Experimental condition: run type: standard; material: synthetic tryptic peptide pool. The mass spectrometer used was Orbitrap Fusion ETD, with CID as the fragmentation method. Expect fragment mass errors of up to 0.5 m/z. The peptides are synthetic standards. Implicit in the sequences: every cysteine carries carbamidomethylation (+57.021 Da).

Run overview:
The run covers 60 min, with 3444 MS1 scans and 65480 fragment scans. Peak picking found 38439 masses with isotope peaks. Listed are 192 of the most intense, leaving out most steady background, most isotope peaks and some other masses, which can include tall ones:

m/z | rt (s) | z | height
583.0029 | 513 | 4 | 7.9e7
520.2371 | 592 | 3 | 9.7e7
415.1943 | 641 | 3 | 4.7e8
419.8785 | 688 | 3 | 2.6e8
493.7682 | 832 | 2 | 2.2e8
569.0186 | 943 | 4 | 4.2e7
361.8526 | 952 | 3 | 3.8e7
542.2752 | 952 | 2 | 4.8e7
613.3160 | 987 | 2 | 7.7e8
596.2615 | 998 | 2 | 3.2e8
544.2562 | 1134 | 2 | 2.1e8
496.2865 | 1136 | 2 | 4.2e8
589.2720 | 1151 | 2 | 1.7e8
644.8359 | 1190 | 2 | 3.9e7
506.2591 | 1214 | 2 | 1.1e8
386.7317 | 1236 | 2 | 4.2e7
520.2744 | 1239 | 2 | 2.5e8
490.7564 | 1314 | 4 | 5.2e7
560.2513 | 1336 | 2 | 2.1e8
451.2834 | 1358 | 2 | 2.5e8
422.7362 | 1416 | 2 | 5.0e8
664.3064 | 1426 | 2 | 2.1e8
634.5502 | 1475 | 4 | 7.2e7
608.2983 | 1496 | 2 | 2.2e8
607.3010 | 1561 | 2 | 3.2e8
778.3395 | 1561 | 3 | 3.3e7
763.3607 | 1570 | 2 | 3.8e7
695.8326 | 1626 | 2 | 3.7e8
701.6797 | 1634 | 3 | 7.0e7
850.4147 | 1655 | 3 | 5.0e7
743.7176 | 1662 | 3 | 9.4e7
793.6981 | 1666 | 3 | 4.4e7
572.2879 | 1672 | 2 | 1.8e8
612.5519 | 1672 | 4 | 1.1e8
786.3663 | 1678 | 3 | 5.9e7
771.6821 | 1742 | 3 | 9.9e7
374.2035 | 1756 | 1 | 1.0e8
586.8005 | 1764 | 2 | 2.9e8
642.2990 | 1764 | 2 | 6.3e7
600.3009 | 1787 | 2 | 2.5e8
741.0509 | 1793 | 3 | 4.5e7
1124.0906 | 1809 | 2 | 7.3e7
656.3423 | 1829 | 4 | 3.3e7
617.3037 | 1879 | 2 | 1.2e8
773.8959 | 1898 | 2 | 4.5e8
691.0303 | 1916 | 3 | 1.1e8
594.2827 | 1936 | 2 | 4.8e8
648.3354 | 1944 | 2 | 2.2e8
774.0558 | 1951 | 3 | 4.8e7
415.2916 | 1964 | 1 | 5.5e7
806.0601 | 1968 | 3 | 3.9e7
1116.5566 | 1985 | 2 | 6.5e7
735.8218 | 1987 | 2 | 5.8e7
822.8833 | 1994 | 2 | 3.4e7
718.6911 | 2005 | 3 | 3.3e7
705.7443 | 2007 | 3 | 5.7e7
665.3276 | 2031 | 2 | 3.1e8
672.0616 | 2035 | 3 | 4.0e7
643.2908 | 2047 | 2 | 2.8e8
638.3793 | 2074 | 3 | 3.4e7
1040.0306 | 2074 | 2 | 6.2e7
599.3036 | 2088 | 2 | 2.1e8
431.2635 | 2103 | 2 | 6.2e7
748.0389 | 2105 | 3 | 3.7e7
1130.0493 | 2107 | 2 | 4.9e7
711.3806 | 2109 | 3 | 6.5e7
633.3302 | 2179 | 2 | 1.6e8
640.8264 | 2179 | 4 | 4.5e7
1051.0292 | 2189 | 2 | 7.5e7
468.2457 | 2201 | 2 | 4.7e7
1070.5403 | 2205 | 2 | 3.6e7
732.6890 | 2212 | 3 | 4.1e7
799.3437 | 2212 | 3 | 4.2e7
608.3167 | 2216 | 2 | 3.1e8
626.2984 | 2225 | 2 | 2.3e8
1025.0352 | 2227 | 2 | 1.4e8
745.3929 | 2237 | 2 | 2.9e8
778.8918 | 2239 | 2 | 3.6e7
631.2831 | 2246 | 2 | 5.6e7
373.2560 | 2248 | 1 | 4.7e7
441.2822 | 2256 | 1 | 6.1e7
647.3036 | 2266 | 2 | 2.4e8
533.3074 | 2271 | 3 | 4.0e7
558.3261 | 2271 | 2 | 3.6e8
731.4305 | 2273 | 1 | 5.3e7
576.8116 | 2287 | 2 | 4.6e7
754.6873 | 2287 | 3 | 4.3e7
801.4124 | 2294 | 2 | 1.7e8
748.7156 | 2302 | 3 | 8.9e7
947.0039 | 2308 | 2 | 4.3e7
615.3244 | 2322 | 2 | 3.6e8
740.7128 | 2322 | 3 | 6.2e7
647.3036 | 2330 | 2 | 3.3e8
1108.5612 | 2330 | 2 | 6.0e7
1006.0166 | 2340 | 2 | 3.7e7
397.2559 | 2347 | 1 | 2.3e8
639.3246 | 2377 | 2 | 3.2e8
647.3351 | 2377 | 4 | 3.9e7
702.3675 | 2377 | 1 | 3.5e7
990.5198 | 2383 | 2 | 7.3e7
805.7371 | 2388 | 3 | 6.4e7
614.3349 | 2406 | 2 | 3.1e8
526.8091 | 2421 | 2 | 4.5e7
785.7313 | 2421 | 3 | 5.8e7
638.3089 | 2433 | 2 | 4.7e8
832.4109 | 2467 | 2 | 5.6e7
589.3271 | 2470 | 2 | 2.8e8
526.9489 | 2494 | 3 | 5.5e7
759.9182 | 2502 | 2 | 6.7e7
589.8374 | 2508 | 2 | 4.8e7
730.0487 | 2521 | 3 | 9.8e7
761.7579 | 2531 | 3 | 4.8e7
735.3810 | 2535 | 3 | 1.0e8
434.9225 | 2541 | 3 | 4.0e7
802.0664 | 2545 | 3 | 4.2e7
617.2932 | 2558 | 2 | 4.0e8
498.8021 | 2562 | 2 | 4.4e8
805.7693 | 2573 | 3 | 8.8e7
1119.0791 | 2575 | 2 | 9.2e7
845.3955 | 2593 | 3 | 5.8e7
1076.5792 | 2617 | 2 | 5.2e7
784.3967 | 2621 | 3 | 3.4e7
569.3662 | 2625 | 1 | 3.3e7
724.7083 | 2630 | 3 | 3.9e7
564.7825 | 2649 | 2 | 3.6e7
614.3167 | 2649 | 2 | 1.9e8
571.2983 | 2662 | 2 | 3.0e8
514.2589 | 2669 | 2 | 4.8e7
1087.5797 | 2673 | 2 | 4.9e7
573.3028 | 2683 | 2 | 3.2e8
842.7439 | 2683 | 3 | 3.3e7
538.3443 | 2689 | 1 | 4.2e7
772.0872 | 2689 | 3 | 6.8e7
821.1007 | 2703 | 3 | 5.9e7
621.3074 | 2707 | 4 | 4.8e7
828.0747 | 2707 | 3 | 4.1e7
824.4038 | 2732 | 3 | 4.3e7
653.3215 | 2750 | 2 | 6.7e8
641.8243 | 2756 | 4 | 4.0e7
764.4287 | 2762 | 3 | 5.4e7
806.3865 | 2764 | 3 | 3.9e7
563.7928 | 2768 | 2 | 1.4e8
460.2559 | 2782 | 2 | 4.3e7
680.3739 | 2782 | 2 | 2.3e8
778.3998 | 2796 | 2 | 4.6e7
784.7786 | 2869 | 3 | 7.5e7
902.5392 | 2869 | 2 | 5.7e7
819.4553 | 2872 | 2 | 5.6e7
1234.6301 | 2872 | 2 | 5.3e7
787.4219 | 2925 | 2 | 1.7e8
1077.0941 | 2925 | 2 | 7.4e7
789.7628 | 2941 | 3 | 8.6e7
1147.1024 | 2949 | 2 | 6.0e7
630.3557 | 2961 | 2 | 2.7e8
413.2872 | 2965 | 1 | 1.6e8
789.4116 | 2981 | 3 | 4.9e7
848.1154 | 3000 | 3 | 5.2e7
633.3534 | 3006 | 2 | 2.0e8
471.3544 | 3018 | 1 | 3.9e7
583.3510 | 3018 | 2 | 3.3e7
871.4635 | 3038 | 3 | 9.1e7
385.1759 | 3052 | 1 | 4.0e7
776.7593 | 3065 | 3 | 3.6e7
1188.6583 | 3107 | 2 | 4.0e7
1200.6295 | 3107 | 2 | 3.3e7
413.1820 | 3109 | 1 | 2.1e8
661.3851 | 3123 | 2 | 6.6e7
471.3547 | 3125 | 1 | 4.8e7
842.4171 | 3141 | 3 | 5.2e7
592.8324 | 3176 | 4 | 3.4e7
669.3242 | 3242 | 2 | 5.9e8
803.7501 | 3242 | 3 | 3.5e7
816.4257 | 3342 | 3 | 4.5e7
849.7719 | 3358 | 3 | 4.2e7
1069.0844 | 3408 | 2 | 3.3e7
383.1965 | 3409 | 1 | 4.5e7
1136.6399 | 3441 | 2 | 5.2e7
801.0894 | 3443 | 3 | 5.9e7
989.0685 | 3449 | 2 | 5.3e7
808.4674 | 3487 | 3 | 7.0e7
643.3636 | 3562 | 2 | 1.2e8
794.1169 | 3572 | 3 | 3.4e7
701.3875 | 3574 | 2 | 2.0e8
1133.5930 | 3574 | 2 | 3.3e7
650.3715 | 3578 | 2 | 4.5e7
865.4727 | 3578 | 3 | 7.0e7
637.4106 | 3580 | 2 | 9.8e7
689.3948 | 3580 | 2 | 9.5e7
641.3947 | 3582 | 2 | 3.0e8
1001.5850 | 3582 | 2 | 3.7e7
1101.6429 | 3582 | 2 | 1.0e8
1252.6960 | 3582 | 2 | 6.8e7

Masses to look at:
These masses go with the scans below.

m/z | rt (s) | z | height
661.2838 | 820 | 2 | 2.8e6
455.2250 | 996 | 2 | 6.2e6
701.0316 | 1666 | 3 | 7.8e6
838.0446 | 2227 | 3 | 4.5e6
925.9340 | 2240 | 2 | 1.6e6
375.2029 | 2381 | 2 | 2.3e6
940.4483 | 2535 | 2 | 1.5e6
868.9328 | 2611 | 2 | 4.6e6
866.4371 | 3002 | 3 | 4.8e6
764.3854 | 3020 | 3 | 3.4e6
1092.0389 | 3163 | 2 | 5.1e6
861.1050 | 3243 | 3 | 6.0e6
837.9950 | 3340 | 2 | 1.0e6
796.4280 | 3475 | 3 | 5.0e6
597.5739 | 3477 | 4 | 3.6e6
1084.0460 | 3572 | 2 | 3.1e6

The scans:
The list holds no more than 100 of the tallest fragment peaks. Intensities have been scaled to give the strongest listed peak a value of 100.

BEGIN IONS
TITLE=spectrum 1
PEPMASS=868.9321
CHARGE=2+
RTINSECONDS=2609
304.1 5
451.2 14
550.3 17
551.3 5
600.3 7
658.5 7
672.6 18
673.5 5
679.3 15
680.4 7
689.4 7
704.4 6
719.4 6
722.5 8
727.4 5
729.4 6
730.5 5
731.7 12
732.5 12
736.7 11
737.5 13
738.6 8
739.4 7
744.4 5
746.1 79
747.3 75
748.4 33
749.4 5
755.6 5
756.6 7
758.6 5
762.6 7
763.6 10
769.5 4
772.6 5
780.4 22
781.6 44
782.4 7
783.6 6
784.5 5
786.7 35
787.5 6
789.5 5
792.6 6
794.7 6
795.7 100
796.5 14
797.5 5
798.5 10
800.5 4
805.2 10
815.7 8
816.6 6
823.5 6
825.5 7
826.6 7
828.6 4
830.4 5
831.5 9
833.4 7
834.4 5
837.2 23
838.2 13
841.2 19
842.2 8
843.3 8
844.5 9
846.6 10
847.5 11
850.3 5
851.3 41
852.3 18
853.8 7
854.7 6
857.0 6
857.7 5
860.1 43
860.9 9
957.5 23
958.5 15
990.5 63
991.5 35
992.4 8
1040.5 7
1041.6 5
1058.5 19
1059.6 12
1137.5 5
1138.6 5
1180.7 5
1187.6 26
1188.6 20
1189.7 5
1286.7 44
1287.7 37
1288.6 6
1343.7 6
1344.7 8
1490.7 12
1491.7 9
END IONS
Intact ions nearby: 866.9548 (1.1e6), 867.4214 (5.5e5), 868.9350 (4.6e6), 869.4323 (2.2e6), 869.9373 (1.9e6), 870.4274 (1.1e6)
Explained peaks: y4 451.2; y5 +V 550.3; y6 +E 679.3; y7 +T 780.4; y9 +PL 990.5; y10 +F 1137.5; b5 600.3; b7 +FP 844.5; b8 +L 957.5; b9 +T 1058.5; b10 +E 1187.6; b11 +V 1286.7; b12 +G 1343.7; b13 +M(ox) 1490.7; b13^2+ 746.1; b14^2+ +V 795.7; b6-18 729.4; b9-18 1040.5; precursor-18^2+ 860.1; y5 iso1 551.3; y6 iso1 680.4; b8 iso1 958.5; y9 iso1 991.5; b9-18 iso1 1041.6; b9 iso1 1059.6; y10 iso1 1138.6; b10 iso1 1188.6; b11 iso1 1287.7; b13 iso1 1491.7
Candidates, best first: {"IVSHYFPLTEVGM(ox)VE": "confident"}

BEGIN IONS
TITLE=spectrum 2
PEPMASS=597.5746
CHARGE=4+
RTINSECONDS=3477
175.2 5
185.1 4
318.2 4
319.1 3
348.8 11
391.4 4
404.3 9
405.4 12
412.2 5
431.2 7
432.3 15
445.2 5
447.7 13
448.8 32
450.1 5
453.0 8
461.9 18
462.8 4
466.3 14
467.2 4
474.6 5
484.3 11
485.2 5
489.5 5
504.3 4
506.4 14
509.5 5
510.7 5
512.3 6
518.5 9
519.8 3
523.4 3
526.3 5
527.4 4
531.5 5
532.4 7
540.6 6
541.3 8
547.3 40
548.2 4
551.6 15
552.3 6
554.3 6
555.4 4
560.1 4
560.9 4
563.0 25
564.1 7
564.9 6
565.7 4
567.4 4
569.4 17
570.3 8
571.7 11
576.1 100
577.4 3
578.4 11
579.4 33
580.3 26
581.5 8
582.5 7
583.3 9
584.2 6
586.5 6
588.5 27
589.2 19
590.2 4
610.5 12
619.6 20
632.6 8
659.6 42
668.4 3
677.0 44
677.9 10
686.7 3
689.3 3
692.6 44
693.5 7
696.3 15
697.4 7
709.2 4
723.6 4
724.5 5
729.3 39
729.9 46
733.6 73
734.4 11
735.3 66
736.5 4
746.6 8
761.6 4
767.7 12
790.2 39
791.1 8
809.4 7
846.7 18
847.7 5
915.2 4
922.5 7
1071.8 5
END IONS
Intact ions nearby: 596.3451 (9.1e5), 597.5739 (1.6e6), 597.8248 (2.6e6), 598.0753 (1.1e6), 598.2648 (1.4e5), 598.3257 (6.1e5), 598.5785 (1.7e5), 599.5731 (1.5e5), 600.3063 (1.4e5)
Explained peaks: y4 445.2; y8^2+ 448.8; y9^2+ +D 506.4; y10^2+ +L 563.0; y11^2+ +L 619.6; y12^2+ +D 677.0; y13^2+ +L 733.6; y14^2+ +L 790.2; y17^3+ +FHL 659.6; y18^3+ +V 692.6; y19^3+ +Q 735.3; y20^3+ +P 767.7; b2 +SP 185.1; b4 +QV 412.2; b7 +FHL 809.4; b7^2+ 405.4; b8 +L 922.5; b8^2+ 461.9; b9^2+ +L 518.5; b10^2+ +D 576.1; b13^2+ +LLD 746.6; b5-18 541.3; b6^2+ or y6^2+ 348.8; y16^3+ or y11-18^2+ 610.5; y6 or b6 696.3; y15^2+ or b15^2+ 846.7
Candidates, best first: {"SPQVFHLLLDLLDAENHQAVK": "confident"}

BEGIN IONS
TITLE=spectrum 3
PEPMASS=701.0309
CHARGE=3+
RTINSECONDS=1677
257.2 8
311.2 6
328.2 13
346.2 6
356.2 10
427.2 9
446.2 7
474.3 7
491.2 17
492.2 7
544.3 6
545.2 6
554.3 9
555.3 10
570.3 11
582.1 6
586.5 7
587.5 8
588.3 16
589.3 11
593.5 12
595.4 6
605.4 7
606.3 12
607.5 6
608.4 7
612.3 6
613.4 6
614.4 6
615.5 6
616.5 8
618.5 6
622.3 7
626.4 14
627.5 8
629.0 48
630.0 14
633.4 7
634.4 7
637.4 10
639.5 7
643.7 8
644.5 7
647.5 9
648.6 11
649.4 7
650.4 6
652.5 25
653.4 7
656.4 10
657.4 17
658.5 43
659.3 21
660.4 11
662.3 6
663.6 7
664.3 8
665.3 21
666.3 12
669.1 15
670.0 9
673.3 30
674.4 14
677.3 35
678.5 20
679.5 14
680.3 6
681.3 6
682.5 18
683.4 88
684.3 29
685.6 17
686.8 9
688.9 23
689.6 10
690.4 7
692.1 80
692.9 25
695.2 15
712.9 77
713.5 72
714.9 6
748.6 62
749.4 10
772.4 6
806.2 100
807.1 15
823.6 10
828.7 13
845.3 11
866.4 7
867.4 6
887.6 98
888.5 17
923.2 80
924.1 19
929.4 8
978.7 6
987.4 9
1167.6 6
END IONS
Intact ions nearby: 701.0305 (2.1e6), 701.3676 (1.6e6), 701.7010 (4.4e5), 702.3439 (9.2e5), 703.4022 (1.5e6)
Explained peaks: y4 446.2; y6 +QV 673.3; y7 +V 772.4; y12^2+ 629.0; y13^2+ +A 664.3; y14^2+ +P 712.9; y15^2+ +A 748.6; y16^2+ +D 806.2; y17^2+ +Y 887.6; y18^2+ +A 923.2; y19^2+ +Q 987.4; y19^3+ 658.5; b2 +QQ 257.2; b3 +A 328.2; b4 +Y 491.2; b5 +D 606.3; b6 +A 677.3; b8 +PA 845.3; b11^2+ +PSR 593.5; b13^2+ +GS 665.3; b14^2+ +V 714.9; b16^2+ +QV 828.7; b3-17 311.2; b4-17 474.3; b5-18 588.3; y6-17 or b13-18^2+ 656.4; precursor-18^3+ 695.2; b4 iso1 492.2; b5 iso1 607.5; y6 iso1 674.4; b6 iso1 678.5
Candidates, best first: {"QQAYDAPAPSRGSVQVALSR": "confident"}

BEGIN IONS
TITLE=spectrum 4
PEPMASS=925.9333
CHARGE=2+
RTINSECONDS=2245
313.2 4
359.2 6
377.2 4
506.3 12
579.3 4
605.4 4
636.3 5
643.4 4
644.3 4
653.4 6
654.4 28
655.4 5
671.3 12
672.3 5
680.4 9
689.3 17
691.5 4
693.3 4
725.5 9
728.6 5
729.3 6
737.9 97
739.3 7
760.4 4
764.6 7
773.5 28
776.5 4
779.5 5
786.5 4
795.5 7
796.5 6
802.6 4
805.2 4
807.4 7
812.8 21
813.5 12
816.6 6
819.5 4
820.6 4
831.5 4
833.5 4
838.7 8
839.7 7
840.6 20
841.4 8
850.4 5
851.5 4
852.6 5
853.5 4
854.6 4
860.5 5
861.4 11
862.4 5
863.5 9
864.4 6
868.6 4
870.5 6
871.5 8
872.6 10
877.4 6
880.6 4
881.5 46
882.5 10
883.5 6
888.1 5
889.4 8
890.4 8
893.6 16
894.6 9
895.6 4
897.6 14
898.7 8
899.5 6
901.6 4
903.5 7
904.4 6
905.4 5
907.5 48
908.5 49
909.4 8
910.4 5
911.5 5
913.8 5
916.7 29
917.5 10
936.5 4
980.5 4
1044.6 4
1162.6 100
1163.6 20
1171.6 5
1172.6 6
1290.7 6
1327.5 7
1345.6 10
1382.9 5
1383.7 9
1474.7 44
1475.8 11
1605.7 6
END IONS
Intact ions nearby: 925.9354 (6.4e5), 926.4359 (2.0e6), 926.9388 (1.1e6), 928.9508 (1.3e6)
Explained peaks: y4 506.3; y5 +V 605.4; y7 +SD 807.4; y8 +E 936.5; y10 +PE 1162.6; y11 +Q 1290.7; y13 +PS 1474.7; y13^2+ 737.9; y14^2+ +A 773.5; b4 377.2; b7 +PSQ 689.3; b13 1345.6; b15 +FL 1605.7; b16^2+ +R 881.5; y12-18^2+ 680.4; b7-18 671.3; b13-18 1327.5; precursor-18^2+ 916.7; y10 iso1 1163.6; y13 iso1 1475.8
Candidates, best first: {"SSMAPSQPEESDVFLRA": "confident"}

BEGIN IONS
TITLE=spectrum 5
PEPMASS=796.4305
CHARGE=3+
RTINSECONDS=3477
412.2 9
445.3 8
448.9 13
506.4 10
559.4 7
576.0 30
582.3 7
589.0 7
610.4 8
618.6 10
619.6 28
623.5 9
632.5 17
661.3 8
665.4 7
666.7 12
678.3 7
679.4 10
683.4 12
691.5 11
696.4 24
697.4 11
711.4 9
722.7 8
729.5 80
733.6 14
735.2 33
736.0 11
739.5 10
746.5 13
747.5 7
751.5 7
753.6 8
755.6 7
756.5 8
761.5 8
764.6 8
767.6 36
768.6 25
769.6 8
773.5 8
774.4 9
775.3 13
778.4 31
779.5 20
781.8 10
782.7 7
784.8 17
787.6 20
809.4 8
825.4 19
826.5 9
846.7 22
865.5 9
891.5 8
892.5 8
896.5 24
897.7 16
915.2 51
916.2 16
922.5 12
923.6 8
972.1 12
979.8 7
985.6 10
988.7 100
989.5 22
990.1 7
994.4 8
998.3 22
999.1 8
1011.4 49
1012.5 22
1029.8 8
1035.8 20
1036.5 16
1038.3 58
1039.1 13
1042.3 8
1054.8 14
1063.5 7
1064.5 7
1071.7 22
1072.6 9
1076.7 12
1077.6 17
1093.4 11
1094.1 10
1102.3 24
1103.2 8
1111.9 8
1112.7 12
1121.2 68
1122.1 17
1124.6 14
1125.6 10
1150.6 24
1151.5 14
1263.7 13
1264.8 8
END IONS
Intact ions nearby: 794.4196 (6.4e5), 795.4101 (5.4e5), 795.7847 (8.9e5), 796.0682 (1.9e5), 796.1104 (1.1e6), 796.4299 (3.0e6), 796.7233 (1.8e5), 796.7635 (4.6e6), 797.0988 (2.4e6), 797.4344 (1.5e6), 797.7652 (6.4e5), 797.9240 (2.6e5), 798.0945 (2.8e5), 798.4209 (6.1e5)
The same neutral mass as scan 2, in a different charge state and at about the same time. The peaks in common include that scan's b10^2+, b13^2+, y4, y8^2+, y11^2+, y13^2+, y19^3+ and y20^3+.
Explained peaks: y4 445.3; y5 +H 582.3; y6 +N 696.4; y7 +E 825.4; y8 +A 896.5; y8^2+ 448.9; y9 +D 1011.4; y10 +L 1124.6; y11^2+ +L 619.6; y13^2+ +LD 733.6; y16^2+ +HLL 915.2; y17^2+ +F 988.7; y18^2+ +V 1038.3; y19^2+ +Q 1102.3; y19^3+ 735.2; y20^3+ +P 767.6; b4 412.2; b5 +F 559.4; b7 +HL 809.4; b8 +L 922.5; b10^2+ +LD 576.0; b11 +L 1263.7; b11^2+ 632.5; b13^2+ +LD 746.5; b17^2+ 972.1; b19^2+ +QA 1071.7; b20^2+ +V 1121.2; y9-17 994.4; b6-17 or y6-17 679.4; y15^2+ or b15^2+ 846.7; b10 or y20^2+ 1150.6; y6 iso1 697.4; y7 iso1 826.5; b8 iso1 923.6; y9 iso1 1012.5; y10 iso1 1125.6; b11 iso1 1264.8
Candidates, best first: {"SPQVFHLLLDLLDAENHQAVK": "confident"}

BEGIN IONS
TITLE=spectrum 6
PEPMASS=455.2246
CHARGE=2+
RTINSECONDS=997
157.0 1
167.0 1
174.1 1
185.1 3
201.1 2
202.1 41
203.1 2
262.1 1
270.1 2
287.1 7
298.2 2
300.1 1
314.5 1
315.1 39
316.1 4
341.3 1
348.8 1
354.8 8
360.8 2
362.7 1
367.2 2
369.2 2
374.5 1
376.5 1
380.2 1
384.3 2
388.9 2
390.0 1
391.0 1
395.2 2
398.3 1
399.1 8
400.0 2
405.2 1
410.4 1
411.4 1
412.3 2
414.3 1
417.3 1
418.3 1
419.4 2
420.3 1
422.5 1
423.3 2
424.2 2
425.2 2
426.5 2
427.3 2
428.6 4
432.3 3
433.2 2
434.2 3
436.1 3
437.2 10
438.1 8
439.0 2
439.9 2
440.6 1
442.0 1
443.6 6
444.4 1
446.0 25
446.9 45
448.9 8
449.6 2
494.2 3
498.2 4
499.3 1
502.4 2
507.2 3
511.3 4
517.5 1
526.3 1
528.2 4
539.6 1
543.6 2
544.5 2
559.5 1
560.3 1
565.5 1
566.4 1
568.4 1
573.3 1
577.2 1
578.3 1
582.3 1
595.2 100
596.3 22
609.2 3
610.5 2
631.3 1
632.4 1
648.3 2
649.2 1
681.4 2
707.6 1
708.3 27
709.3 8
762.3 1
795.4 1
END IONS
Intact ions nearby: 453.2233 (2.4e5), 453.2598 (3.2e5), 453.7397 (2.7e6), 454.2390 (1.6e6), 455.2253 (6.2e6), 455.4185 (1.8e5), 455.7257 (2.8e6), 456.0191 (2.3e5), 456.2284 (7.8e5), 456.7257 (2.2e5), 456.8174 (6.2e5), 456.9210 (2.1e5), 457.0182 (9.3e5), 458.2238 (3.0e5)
Explained peaks: y3 +HQD 399.1; y4 +V 498.2; y5 +P 595.2; y6 +L 708.3; y6^2+ 354.8; b2 +SN 202.1; b3 +L 315.1; b5 +PV 511.3; b6 +H 648.3; b2-17 185.1; b5-17 494.2; a3 287.1; precursor-18^2+ 446.0; y3 iso1 400.0; y4 iso1 499.3; y5 iso1 596.3; b6 iso1 649.2; y6 iso1 709.3
Candidates, best first: {"SNLPVHQD": "confident"}

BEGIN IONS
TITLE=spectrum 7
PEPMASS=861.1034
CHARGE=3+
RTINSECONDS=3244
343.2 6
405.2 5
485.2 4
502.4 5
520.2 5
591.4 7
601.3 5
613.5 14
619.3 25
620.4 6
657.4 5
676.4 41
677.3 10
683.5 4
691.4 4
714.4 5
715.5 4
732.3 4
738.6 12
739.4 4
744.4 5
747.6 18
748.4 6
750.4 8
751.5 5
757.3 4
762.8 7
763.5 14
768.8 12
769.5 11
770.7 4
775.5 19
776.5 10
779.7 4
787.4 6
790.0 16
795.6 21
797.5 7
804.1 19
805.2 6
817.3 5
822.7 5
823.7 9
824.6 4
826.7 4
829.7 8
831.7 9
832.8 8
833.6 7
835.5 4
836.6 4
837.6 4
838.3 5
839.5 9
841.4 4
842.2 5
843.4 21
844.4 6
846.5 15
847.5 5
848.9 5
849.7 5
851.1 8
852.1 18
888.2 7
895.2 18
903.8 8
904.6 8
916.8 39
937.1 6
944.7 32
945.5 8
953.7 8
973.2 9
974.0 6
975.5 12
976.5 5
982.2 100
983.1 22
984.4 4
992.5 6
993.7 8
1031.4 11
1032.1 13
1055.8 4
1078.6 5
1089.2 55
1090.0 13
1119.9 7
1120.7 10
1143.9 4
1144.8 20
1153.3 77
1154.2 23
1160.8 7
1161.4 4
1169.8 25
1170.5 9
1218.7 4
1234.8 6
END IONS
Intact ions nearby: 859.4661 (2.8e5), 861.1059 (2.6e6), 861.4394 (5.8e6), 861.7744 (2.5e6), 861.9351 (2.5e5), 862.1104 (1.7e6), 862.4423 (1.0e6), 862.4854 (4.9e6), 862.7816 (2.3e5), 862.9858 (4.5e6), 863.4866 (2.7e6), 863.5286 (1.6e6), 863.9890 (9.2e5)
Explained peaks: y3 +VPK 343.2; y6 +GFE 676.4; y7 +V 775.5; y9 +LS 975.5; y11^2+ +HL 613.5; y16^2+ 916.8; y18^2+ +VM 1031.4; y19^2+ +D 1089.2; y20^2+ +Q 1153.3; y21^3+ +Y 823.7; b3 +LYQ 405.2; b4 +D 520.2; b6 +VM 750.4; b8 +LE 992.5; b12^2+ 747.6; b13^2+ +L 804.1; b20^2+ 1169.8; b6-18 732.3; b16-18^2+ 944.7; y5 or b5 619.3; y13^2+ or b12-18^2+ 738.6; b17-18^2+ or y17-18^2+ 973.2; y17^2+ or b17^2+ 982.2; y6 iso1 677.3; y7 iso1 776.5; y9 iso1 976.5
Candidates, best first: {"LYQDVMLENYSHLLSVGFEVPK": "confident"}

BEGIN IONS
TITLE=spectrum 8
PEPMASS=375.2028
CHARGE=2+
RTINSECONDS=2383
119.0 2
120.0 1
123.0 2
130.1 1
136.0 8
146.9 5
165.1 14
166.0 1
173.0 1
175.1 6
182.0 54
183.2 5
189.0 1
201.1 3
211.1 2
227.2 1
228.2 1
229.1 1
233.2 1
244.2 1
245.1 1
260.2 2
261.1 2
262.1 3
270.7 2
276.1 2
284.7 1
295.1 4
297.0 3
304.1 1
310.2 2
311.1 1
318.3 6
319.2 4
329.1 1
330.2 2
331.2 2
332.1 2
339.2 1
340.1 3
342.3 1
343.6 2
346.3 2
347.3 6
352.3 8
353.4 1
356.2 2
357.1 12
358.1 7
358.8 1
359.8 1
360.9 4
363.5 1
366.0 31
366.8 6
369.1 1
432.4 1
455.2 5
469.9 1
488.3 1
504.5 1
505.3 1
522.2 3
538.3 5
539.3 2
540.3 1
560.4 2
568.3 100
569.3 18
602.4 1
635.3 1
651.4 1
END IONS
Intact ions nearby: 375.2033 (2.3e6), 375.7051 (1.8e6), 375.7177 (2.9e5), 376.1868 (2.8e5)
Explained peaks: y1 +R 175.1; y2 +S 262.1; b2 +LM(ox) 261.1; b3 +G 318.3; precursor-18^2+ 366.0
Candidates, best first: {"LM(ox)GAVSR": "tentative"}

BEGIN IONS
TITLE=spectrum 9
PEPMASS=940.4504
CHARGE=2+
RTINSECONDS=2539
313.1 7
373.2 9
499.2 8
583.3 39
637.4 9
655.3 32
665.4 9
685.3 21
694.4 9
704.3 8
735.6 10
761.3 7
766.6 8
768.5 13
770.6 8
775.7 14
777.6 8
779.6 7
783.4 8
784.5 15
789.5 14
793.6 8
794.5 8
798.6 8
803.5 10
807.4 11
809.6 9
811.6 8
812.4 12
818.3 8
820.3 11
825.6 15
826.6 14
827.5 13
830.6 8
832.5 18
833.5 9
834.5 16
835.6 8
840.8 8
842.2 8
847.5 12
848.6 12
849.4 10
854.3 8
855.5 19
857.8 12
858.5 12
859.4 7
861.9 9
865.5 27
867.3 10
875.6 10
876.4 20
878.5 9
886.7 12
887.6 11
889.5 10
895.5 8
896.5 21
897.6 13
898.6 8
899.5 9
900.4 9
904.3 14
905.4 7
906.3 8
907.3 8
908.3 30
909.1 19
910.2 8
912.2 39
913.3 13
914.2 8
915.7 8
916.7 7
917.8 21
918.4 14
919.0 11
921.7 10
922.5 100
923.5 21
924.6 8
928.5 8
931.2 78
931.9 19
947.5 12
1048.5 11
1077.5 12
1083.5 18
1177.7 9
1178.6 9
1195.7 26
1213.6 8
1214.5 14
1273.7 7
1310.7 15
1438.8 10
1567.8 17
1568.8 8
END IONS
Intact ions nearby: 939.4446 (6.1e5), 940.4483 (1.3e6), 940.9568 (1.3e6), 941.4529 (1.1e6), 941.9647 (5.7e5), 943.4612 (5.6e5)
Explained peaks: y2 +FM(ox) 313.1; y5 +DQE 685.3; y6 +F 832.5; b8 834.5; b9 +L 947.5; b10 +T 1048.5; b11 +F 1195.7; b12 +D 1310.7; b13 +Q 1438.8; b14 +E 1567.8; b11-18 1177.7; precursor-18^2+ 931.2; y6 iso1 833.5; b8 iso1 835.6; b14 iso1 1568.8
Candidates, best first: {"IVIAGNHELTFDQEFM(ox)": "confident"}

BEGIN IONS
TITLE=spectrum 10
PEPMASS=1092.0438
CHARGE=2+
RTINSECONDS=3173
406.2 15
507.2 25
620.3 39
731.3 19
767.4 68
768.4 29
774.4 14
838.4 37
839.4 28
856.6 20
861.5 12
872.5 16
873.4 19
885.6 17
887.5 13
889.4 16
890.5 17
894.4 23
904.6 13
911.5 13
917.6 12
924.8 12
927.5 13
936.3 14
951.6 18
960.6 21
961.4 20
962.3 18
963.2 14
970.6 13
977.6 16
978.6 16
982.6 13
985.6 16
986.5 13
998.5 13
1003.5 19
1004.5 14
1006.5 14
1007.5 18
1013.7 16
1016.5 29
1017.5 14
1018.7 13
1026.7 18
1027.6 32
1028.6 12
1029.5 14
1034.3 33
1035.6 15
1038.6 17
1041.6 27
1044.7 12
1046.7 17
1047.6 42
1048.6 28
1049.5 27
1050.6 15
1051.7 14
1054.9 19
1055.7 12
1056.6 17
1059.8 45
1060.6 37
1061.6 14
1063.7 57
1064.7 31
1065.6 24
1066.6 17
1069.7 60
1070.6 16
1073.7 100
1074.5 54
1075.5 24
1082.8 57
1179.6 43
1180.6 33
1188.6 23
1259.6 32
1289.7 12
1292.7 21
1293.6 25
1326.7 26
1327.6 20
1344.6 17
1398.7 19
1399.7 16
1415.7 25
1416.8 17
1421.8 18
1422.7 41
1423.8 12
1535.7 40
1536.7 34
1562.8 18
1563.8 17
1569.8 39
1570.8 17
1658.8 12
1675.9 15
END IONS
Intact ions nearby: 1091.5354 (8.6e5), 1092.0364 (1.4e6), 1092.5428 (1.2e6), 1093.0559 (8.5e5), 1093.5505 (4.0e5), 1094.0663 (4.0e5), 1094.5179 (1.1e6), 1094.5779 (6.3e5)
Explained peaks: y7 731.3; y8 +Y 894.4; y9 +F 1041.6; y10 +M(ox) 1188.6; y11 +A 1259.6; y12 +Y 1422.7; y13 +F 1569.8; y19^2+ 1035.6; b12 1289.7; b10-18 977.6; precursor-18^2+ 1082.8; y12 iso1 1423.8; y13 iso1 1570.8
Candidates, best first: {"LAVGSSVFYAM(ox)FYGDLAEVK": "fairly confident"}

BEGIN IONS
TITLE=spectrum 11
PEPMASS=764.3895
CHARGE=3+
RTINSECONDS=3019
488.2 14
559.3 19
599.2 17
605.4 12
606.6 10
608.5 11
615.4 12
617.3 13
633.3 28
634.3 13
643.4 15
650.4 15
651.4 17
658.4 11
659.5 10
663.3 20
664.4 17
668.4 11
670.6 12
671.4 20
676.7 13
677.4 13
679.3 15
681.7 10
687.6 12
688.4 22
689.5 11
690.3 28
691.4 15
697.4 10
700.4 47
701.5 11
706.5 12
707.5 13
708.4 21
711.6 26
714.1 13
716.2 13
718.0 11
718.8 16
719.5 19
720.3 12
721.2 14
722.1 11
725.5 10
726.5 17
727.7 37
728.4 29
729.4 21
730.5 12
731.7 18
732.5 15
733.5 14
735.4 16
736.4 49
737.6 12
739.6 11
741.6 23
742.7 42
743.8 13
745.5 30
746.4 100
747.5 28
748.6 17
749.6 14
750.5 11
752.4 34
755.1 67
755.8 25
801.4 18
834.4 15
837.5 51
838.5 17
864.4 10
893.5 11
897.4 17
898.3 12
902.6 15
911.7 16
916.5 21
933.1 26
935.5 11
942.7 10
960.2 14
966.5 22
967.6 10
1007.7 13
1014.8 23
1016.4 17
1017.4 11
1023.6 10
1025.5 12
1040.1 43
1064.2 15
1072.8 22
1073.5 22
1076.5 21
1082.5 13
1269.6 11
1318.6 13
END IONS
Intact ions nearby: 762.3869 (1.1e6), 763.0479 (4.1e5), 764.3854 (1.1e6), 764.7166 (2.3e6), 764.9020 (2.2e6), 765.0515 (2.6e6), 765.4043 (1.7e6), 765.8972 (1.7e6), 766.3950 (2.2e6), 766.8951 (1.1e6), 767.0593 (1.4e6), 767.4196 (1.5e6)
Explained peaks: y4 488.2; y5 +A 559.3; y6 +M 690.3; y7 +F 837.5; y8 +E 966.5; y10^2+ +DQ 605.4; y18^2+ 1040.1; b8 834.4; b9 +T 935.5; b10 +F 1082.5; b12^2+ +DQ 663.3; b13^2+ +E 727.7; b14^2+ +F 801.4; b16^2+ +MA 902.6; b17^2+ +D 960.2; y6 iso1 691.4; y7 iso1 838.5; y8 iso1 967.6
Candidates, best first: {"VIAGNHELTFDQEFMADLIK": "fairly confident"}

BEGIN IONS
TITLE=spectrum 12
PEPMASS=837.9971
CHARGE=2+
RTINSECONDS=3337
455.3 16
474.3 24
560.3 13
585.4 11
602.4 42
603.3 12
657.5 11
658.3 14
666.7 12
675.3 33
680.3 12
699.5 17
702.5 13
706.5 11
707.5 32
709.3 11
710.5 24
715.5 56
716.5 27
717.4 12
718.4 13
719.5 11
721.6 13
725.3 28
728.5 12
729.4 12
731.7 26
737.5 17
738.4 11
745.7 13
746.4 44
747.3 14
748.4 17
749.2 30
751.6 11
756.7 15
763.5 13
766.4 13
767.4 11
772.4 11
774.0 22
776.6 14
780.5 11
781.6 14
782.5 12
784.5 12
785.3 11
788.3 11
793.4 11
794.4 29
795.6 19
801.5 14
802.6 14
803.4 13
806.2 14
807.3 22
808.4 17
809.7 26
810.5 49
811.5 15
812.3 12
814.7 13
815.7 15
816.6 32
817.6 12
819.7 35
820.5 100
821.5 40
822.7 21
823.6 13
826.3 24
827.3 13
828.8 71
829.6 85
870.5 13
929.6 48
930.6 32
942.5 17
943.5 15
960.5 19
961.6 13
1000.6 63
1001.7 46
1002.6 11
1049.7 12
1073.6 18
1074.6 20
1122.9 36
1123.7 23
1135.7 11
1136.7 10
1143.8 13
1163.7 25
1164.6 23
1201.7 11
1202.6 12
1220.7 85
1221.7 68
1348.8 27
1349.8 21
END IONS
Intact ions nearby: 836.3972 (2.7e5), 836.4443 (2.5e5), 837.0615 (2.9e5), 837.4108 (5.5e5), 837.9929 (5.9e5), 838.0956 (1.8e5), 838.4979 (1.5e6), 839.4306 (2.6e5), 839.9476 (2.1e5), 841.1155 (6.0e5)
Explained peaks: y4 474.3; y5 +Q 602.4; y6 +I 715.5; y8 +TL 929.6; y9 +A 1000.6; y10 +Y 1163.7; y11 +G 1220.7; y12 +Q 1348.8; y15^2+ +AAA 781.6; b5 455.3; b7 +GY 675.3; b8 +A 746.4; b10 +TL 960.5; b11 +I 1073.6; b12 +Q 1201.7; y5-17 585.4; b7-17 658.3; b10-18 942.5; y5 iso1 603.3; y6 iso1 716.5; b8 iso1 747.3; y8 iso1 930.6; b10 iso1 961.6; y9 iso1 1001.7; y10 iso1 1164.6; y11 iso1 1221.7; y12 iso1 1349.8
Candidates, best first: {"LAAAQGYATLIQTLIK": "confident"}

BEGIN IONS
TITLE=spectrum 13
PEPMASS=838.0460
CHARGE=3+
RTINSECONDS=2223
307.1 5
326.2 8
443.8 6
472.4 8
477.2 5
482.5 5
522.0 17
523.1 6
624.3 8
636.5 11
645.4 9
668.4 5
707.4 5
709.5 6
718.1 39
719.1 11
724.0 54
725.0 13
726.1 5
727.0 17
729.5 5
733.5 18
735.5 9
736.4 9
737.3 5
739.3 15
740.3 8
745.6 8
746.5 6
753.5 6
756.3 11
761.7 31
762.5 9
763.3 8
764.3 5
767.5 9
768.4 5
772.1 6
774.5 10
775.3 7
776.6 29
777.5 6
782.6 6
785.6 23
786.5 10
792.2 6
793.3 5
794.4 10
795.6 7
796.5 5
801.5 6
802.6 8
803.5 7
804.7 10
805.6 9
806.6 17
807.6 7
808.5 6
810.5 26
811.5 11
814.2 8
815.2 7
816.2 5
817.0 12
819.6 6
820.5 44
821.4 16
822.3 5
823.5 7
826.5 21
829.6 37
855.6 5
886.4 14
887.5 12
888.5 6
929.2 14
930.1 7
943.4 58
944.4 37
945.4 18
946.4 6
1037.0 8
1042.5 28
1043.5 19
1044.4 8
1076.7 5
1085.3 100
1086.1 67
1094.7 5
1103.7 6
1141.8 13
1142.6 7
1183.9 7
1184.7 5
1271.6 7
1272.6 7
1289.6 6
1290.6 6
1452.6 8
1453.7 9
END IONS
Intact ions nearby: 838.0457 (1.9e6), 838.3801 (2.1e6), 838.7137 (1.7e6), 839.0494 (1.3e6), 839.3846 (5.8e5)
Explained peaks: y2 +CK 307.1; y4 +GI 477.2; y5 +M(ox) 624.3; y6 +D 739.3; y7 +F 886.4; y8 +G 943.4; y9 +V 1042.5; y9^2+ 522.0; y12^2+ +KTY 718.1; y14^2+ +CD 855.6; y15^2+ +F 929.2; y18^2+ +PSQ 1085.3; y18^3+ 724.0; y19^2+ +L 1141.8; y19^3+ 761.7; b13^2+ 785.6; b19^2+ 1103.7; b3-18 326.2; b12-18 1452.6; b12-18^2+ 727.0; b13-18^2+ 776.6; y6 iso1 740.3; y8 iso1 944.4; y9 iso1 1043.5
Candidates, best first: {"ETLPSQFCDKTYVGFDM(ox)GICK": "confident"}

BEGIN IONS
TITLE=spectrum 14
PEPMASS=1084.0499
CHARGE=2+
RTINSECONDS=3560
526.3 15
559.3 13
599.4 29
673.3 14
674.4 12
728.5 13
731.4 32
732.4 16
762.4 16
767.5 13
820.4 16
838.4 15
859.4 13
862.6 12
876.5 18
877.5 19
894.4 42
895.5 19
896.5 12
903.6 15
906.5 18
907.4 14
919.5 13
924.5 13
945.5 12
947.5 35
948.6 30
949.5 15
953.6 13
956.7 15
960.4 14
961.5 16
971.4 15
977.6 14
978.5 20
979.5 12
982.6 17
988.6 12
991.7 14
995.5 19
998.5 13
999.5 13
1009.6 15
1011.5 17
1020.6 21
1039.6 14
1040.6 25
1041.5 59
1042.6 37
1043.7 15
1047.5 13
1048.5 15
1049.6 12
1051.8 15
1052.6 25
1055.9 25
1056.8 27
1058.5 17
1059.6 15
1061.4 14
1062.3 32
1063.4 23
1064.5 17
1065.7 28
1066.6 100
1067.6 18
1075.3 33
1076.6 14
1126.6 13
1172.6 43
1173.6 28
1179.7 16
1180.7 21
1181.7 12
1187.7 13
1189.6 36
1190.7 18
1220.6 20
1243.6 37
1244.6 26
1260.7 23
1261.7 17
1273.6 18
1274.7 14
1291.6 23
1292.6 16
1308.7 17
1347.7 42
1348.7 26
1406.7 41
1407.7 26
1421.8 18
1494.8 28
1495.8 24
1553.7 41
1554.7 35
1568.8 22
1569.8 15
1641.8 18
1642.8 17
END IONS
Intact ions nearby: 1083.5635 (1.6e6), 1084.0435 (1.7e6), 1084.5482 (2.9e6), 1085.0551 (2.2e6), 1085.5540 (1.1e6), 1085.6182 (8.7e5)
Compared with scan 10, the neutral mass is about 15.99 Da lighter. The peaks in common include that scan's y7, y8 and y9. Moved by the same mass: scan 10's b12 to 1273.6, y10 to 1172.6, y11 to 1243.6, y12 to 1406.7, y13 to 1553.7.
Explained peaks: y5 559.3; y6 +D 674.4; y7 +G 731.4; y8 +Y 894.4; y9 +F 1041.5; y10 +M 1172.6; y11 +A 1243.6; y12 +Y 1406.7; y13 +F 1553.7; b9 924.5; b10 +A 995.5; b11 +M 1126.6; b12 +F 1273.6; y8-18 876.5; b9-18 906.5; b10-18 977.6; precursor-18^2+ 1075.3; y7 iso1 732.4; y8 iso1 895.5; b9-18 iso1 907.4; y9 iso1 1042.6; y10 iso1 1173.6; y11 iso1 1244.6; b12 iso1 1274.7; y12 iso1 1407.7; y13 iso1 1554.7
Candidates, best first: {"LAVGSSVFYAMFYGDLAEVK": "fairly confident"}

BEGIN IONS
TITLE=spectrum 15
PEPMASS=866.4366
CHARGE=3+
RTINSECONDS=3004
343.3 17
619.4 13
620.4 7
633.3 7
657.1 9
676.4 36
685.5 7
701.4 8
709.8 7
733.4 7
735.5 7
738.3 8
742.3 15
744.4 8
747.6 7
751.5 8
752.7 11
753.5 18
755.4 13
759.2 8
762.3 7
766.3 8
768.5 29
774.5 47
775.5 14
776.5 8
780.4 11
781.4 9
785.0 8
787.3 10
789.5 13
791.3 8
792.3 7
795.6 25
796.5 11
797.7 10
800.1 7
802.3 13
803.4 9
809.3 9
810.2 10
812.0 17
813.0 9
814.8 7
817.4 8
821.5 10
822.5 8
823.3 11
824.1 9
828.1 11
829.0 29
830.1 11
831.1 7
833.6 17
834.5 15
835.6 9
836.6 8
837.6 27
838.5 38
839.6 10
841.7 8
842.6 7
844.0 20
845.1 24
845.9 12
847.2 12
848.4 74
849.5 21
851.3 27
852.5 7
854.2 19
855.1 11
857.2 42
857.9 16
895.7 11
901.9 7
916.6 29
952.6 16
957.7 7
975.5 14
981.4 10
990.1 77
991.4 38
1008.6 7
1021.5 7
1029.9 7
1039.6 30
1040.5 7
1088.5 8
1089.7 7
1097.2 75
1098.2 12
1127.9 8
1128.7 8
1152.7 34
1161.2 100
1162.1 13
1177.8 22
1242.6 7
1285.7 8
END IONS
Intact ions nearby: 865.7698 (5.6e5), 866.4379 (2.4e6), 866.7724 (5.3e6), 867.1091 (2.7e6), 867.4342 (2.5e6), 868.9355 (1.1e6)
Compared with scan 7, this peptide measures about 16.00 Da heavier. Shared peaks include that scan's y3, y6, y9 and y16^2+. Shifted by that mass, divided by the ion's charge: scan 7's b6 to 766.3, b8 to 1008.6, b12^2+ to 755.4, b13^2+ to 812.0, b20^2+ to 1177.8.
Explained peaks: y3 +VPK 343.3; y6 +GFE 676.4; y9 +LSV 975.5; y10 +L 1088.5; y12^2+ +SH 657.1; y14^2+ +NY 795.6; y16^2+ +LE 916.6; y18^2+ +VM(ox) 1039.6; y19^2+ +D 1097.2; y20^2+ +Q 1161.2; y20^3+ 774.5; y21^2+ +Y 1242.6; y21^3+ 829.0; b6 766.3; b8 +LE 1008.6; b10 +NY 1285.7; b12^2+ +SH 755.4; b13^2+ +L 812.0; b20^2+ 1177.8; b16-18^2+ 952.6; y5 or b5 619.4; y13^2+ or a6 738.3; y17^2+ or b17^2+ 990.1; y10 iso1 1089.7
Candidates, best first: {"LYQDVM(ox)LENYSHLLSVGFEVPK": "confident"}

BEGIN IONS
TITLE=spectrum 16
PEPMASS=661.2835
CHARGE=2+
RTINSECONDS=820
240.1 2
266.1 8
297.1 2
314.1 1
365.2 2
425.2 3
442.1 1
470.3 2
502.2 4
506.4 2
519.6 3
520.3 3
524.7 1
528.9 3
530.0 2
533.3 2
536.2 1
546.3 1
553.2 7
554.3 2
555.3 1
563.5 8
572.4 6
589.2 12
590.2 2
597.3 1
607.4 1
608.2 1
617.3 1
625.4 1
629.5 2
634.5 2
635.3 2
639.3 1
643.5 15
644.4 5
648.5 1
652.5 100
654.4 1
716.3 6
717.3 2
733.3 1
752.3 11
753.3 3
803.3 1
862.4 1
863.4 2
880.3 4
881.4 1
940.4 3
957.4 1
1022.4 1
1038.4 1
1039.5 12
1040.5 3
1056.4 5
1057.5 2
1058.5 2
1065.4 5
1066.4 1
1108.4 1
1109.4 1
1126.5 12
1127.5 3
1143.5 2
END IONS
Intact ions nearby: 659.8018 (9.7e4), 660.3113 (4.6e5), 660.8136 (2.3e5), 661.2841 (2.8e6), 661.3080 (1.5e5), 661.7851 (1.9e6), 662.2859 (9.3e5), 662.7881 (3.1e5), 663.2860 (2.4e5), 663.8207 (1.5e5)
Explained peaks: y2 +SC 266.1; y4 +HV 502.2; y5 +S 589.2; y6 +Y 752.3; y7 +Q 880.3; y9 +GQ 1065.4; b9 1056.4; y7-17 863.4; b4-17 425.2; b5-17 553.2; b6-17 716.3; b8-17 940.4; b9-17 1039.5; b10-17 1126.5; precursor-18^2+ 652.5; b5-17 iso1 554.3; y5 iso1 590.2; b6-17 iso1 717.3; y6 iso1 753.3; y7 iso1 881.4; b9-17 iso1 1040.5; b9 iso1 1057.5; y9 iso1 1066.4; b10-17 iso1 1127.5
Candidates, best first: {"QQGQQYSHVSC": "confident"}

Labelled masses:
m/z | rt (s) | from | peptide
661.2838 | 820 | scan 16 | QQGQQYSHVSC
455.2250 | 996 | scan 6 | SNLPVHQD
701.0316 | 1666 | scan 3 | QQAYDAPAPSRGSVQVALSR
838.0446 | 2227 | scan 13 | ETLPSQFCDKTYVGFDM(ox)GICK
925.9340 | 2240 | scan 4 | SSMAPSQPEESDVFLRA
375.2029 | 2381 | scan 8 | LM(ox)GAVSR (only a guess)
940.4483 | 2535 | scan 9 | IVIAGNHELTFDQEFM(ox)
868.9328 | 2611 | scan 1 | IVSHYFPLTEVGM(ox)VE
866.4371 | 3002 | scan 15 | LYQDVM(ox)LENYSHLLSVGFEVPK
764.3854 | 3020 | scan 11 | VIAGNHELTFDQEFMADLIK
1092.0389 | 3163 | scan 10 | LAVGSSVFYAM(ox)FYGDLAEVK
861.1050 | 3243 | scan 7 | LYQDVMLENYSHLLSVGFEVPK
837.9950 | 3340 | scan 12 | LAAAQGYATLIQTLIK
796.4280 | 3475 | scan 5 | SPQVFHLLLDLLDAENHQAVK
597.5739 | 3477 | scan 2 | SPQVFHLLLDLLDAENHQAVK
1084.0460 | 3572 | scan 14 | LAVGSSVFYAMFYGDLAEVK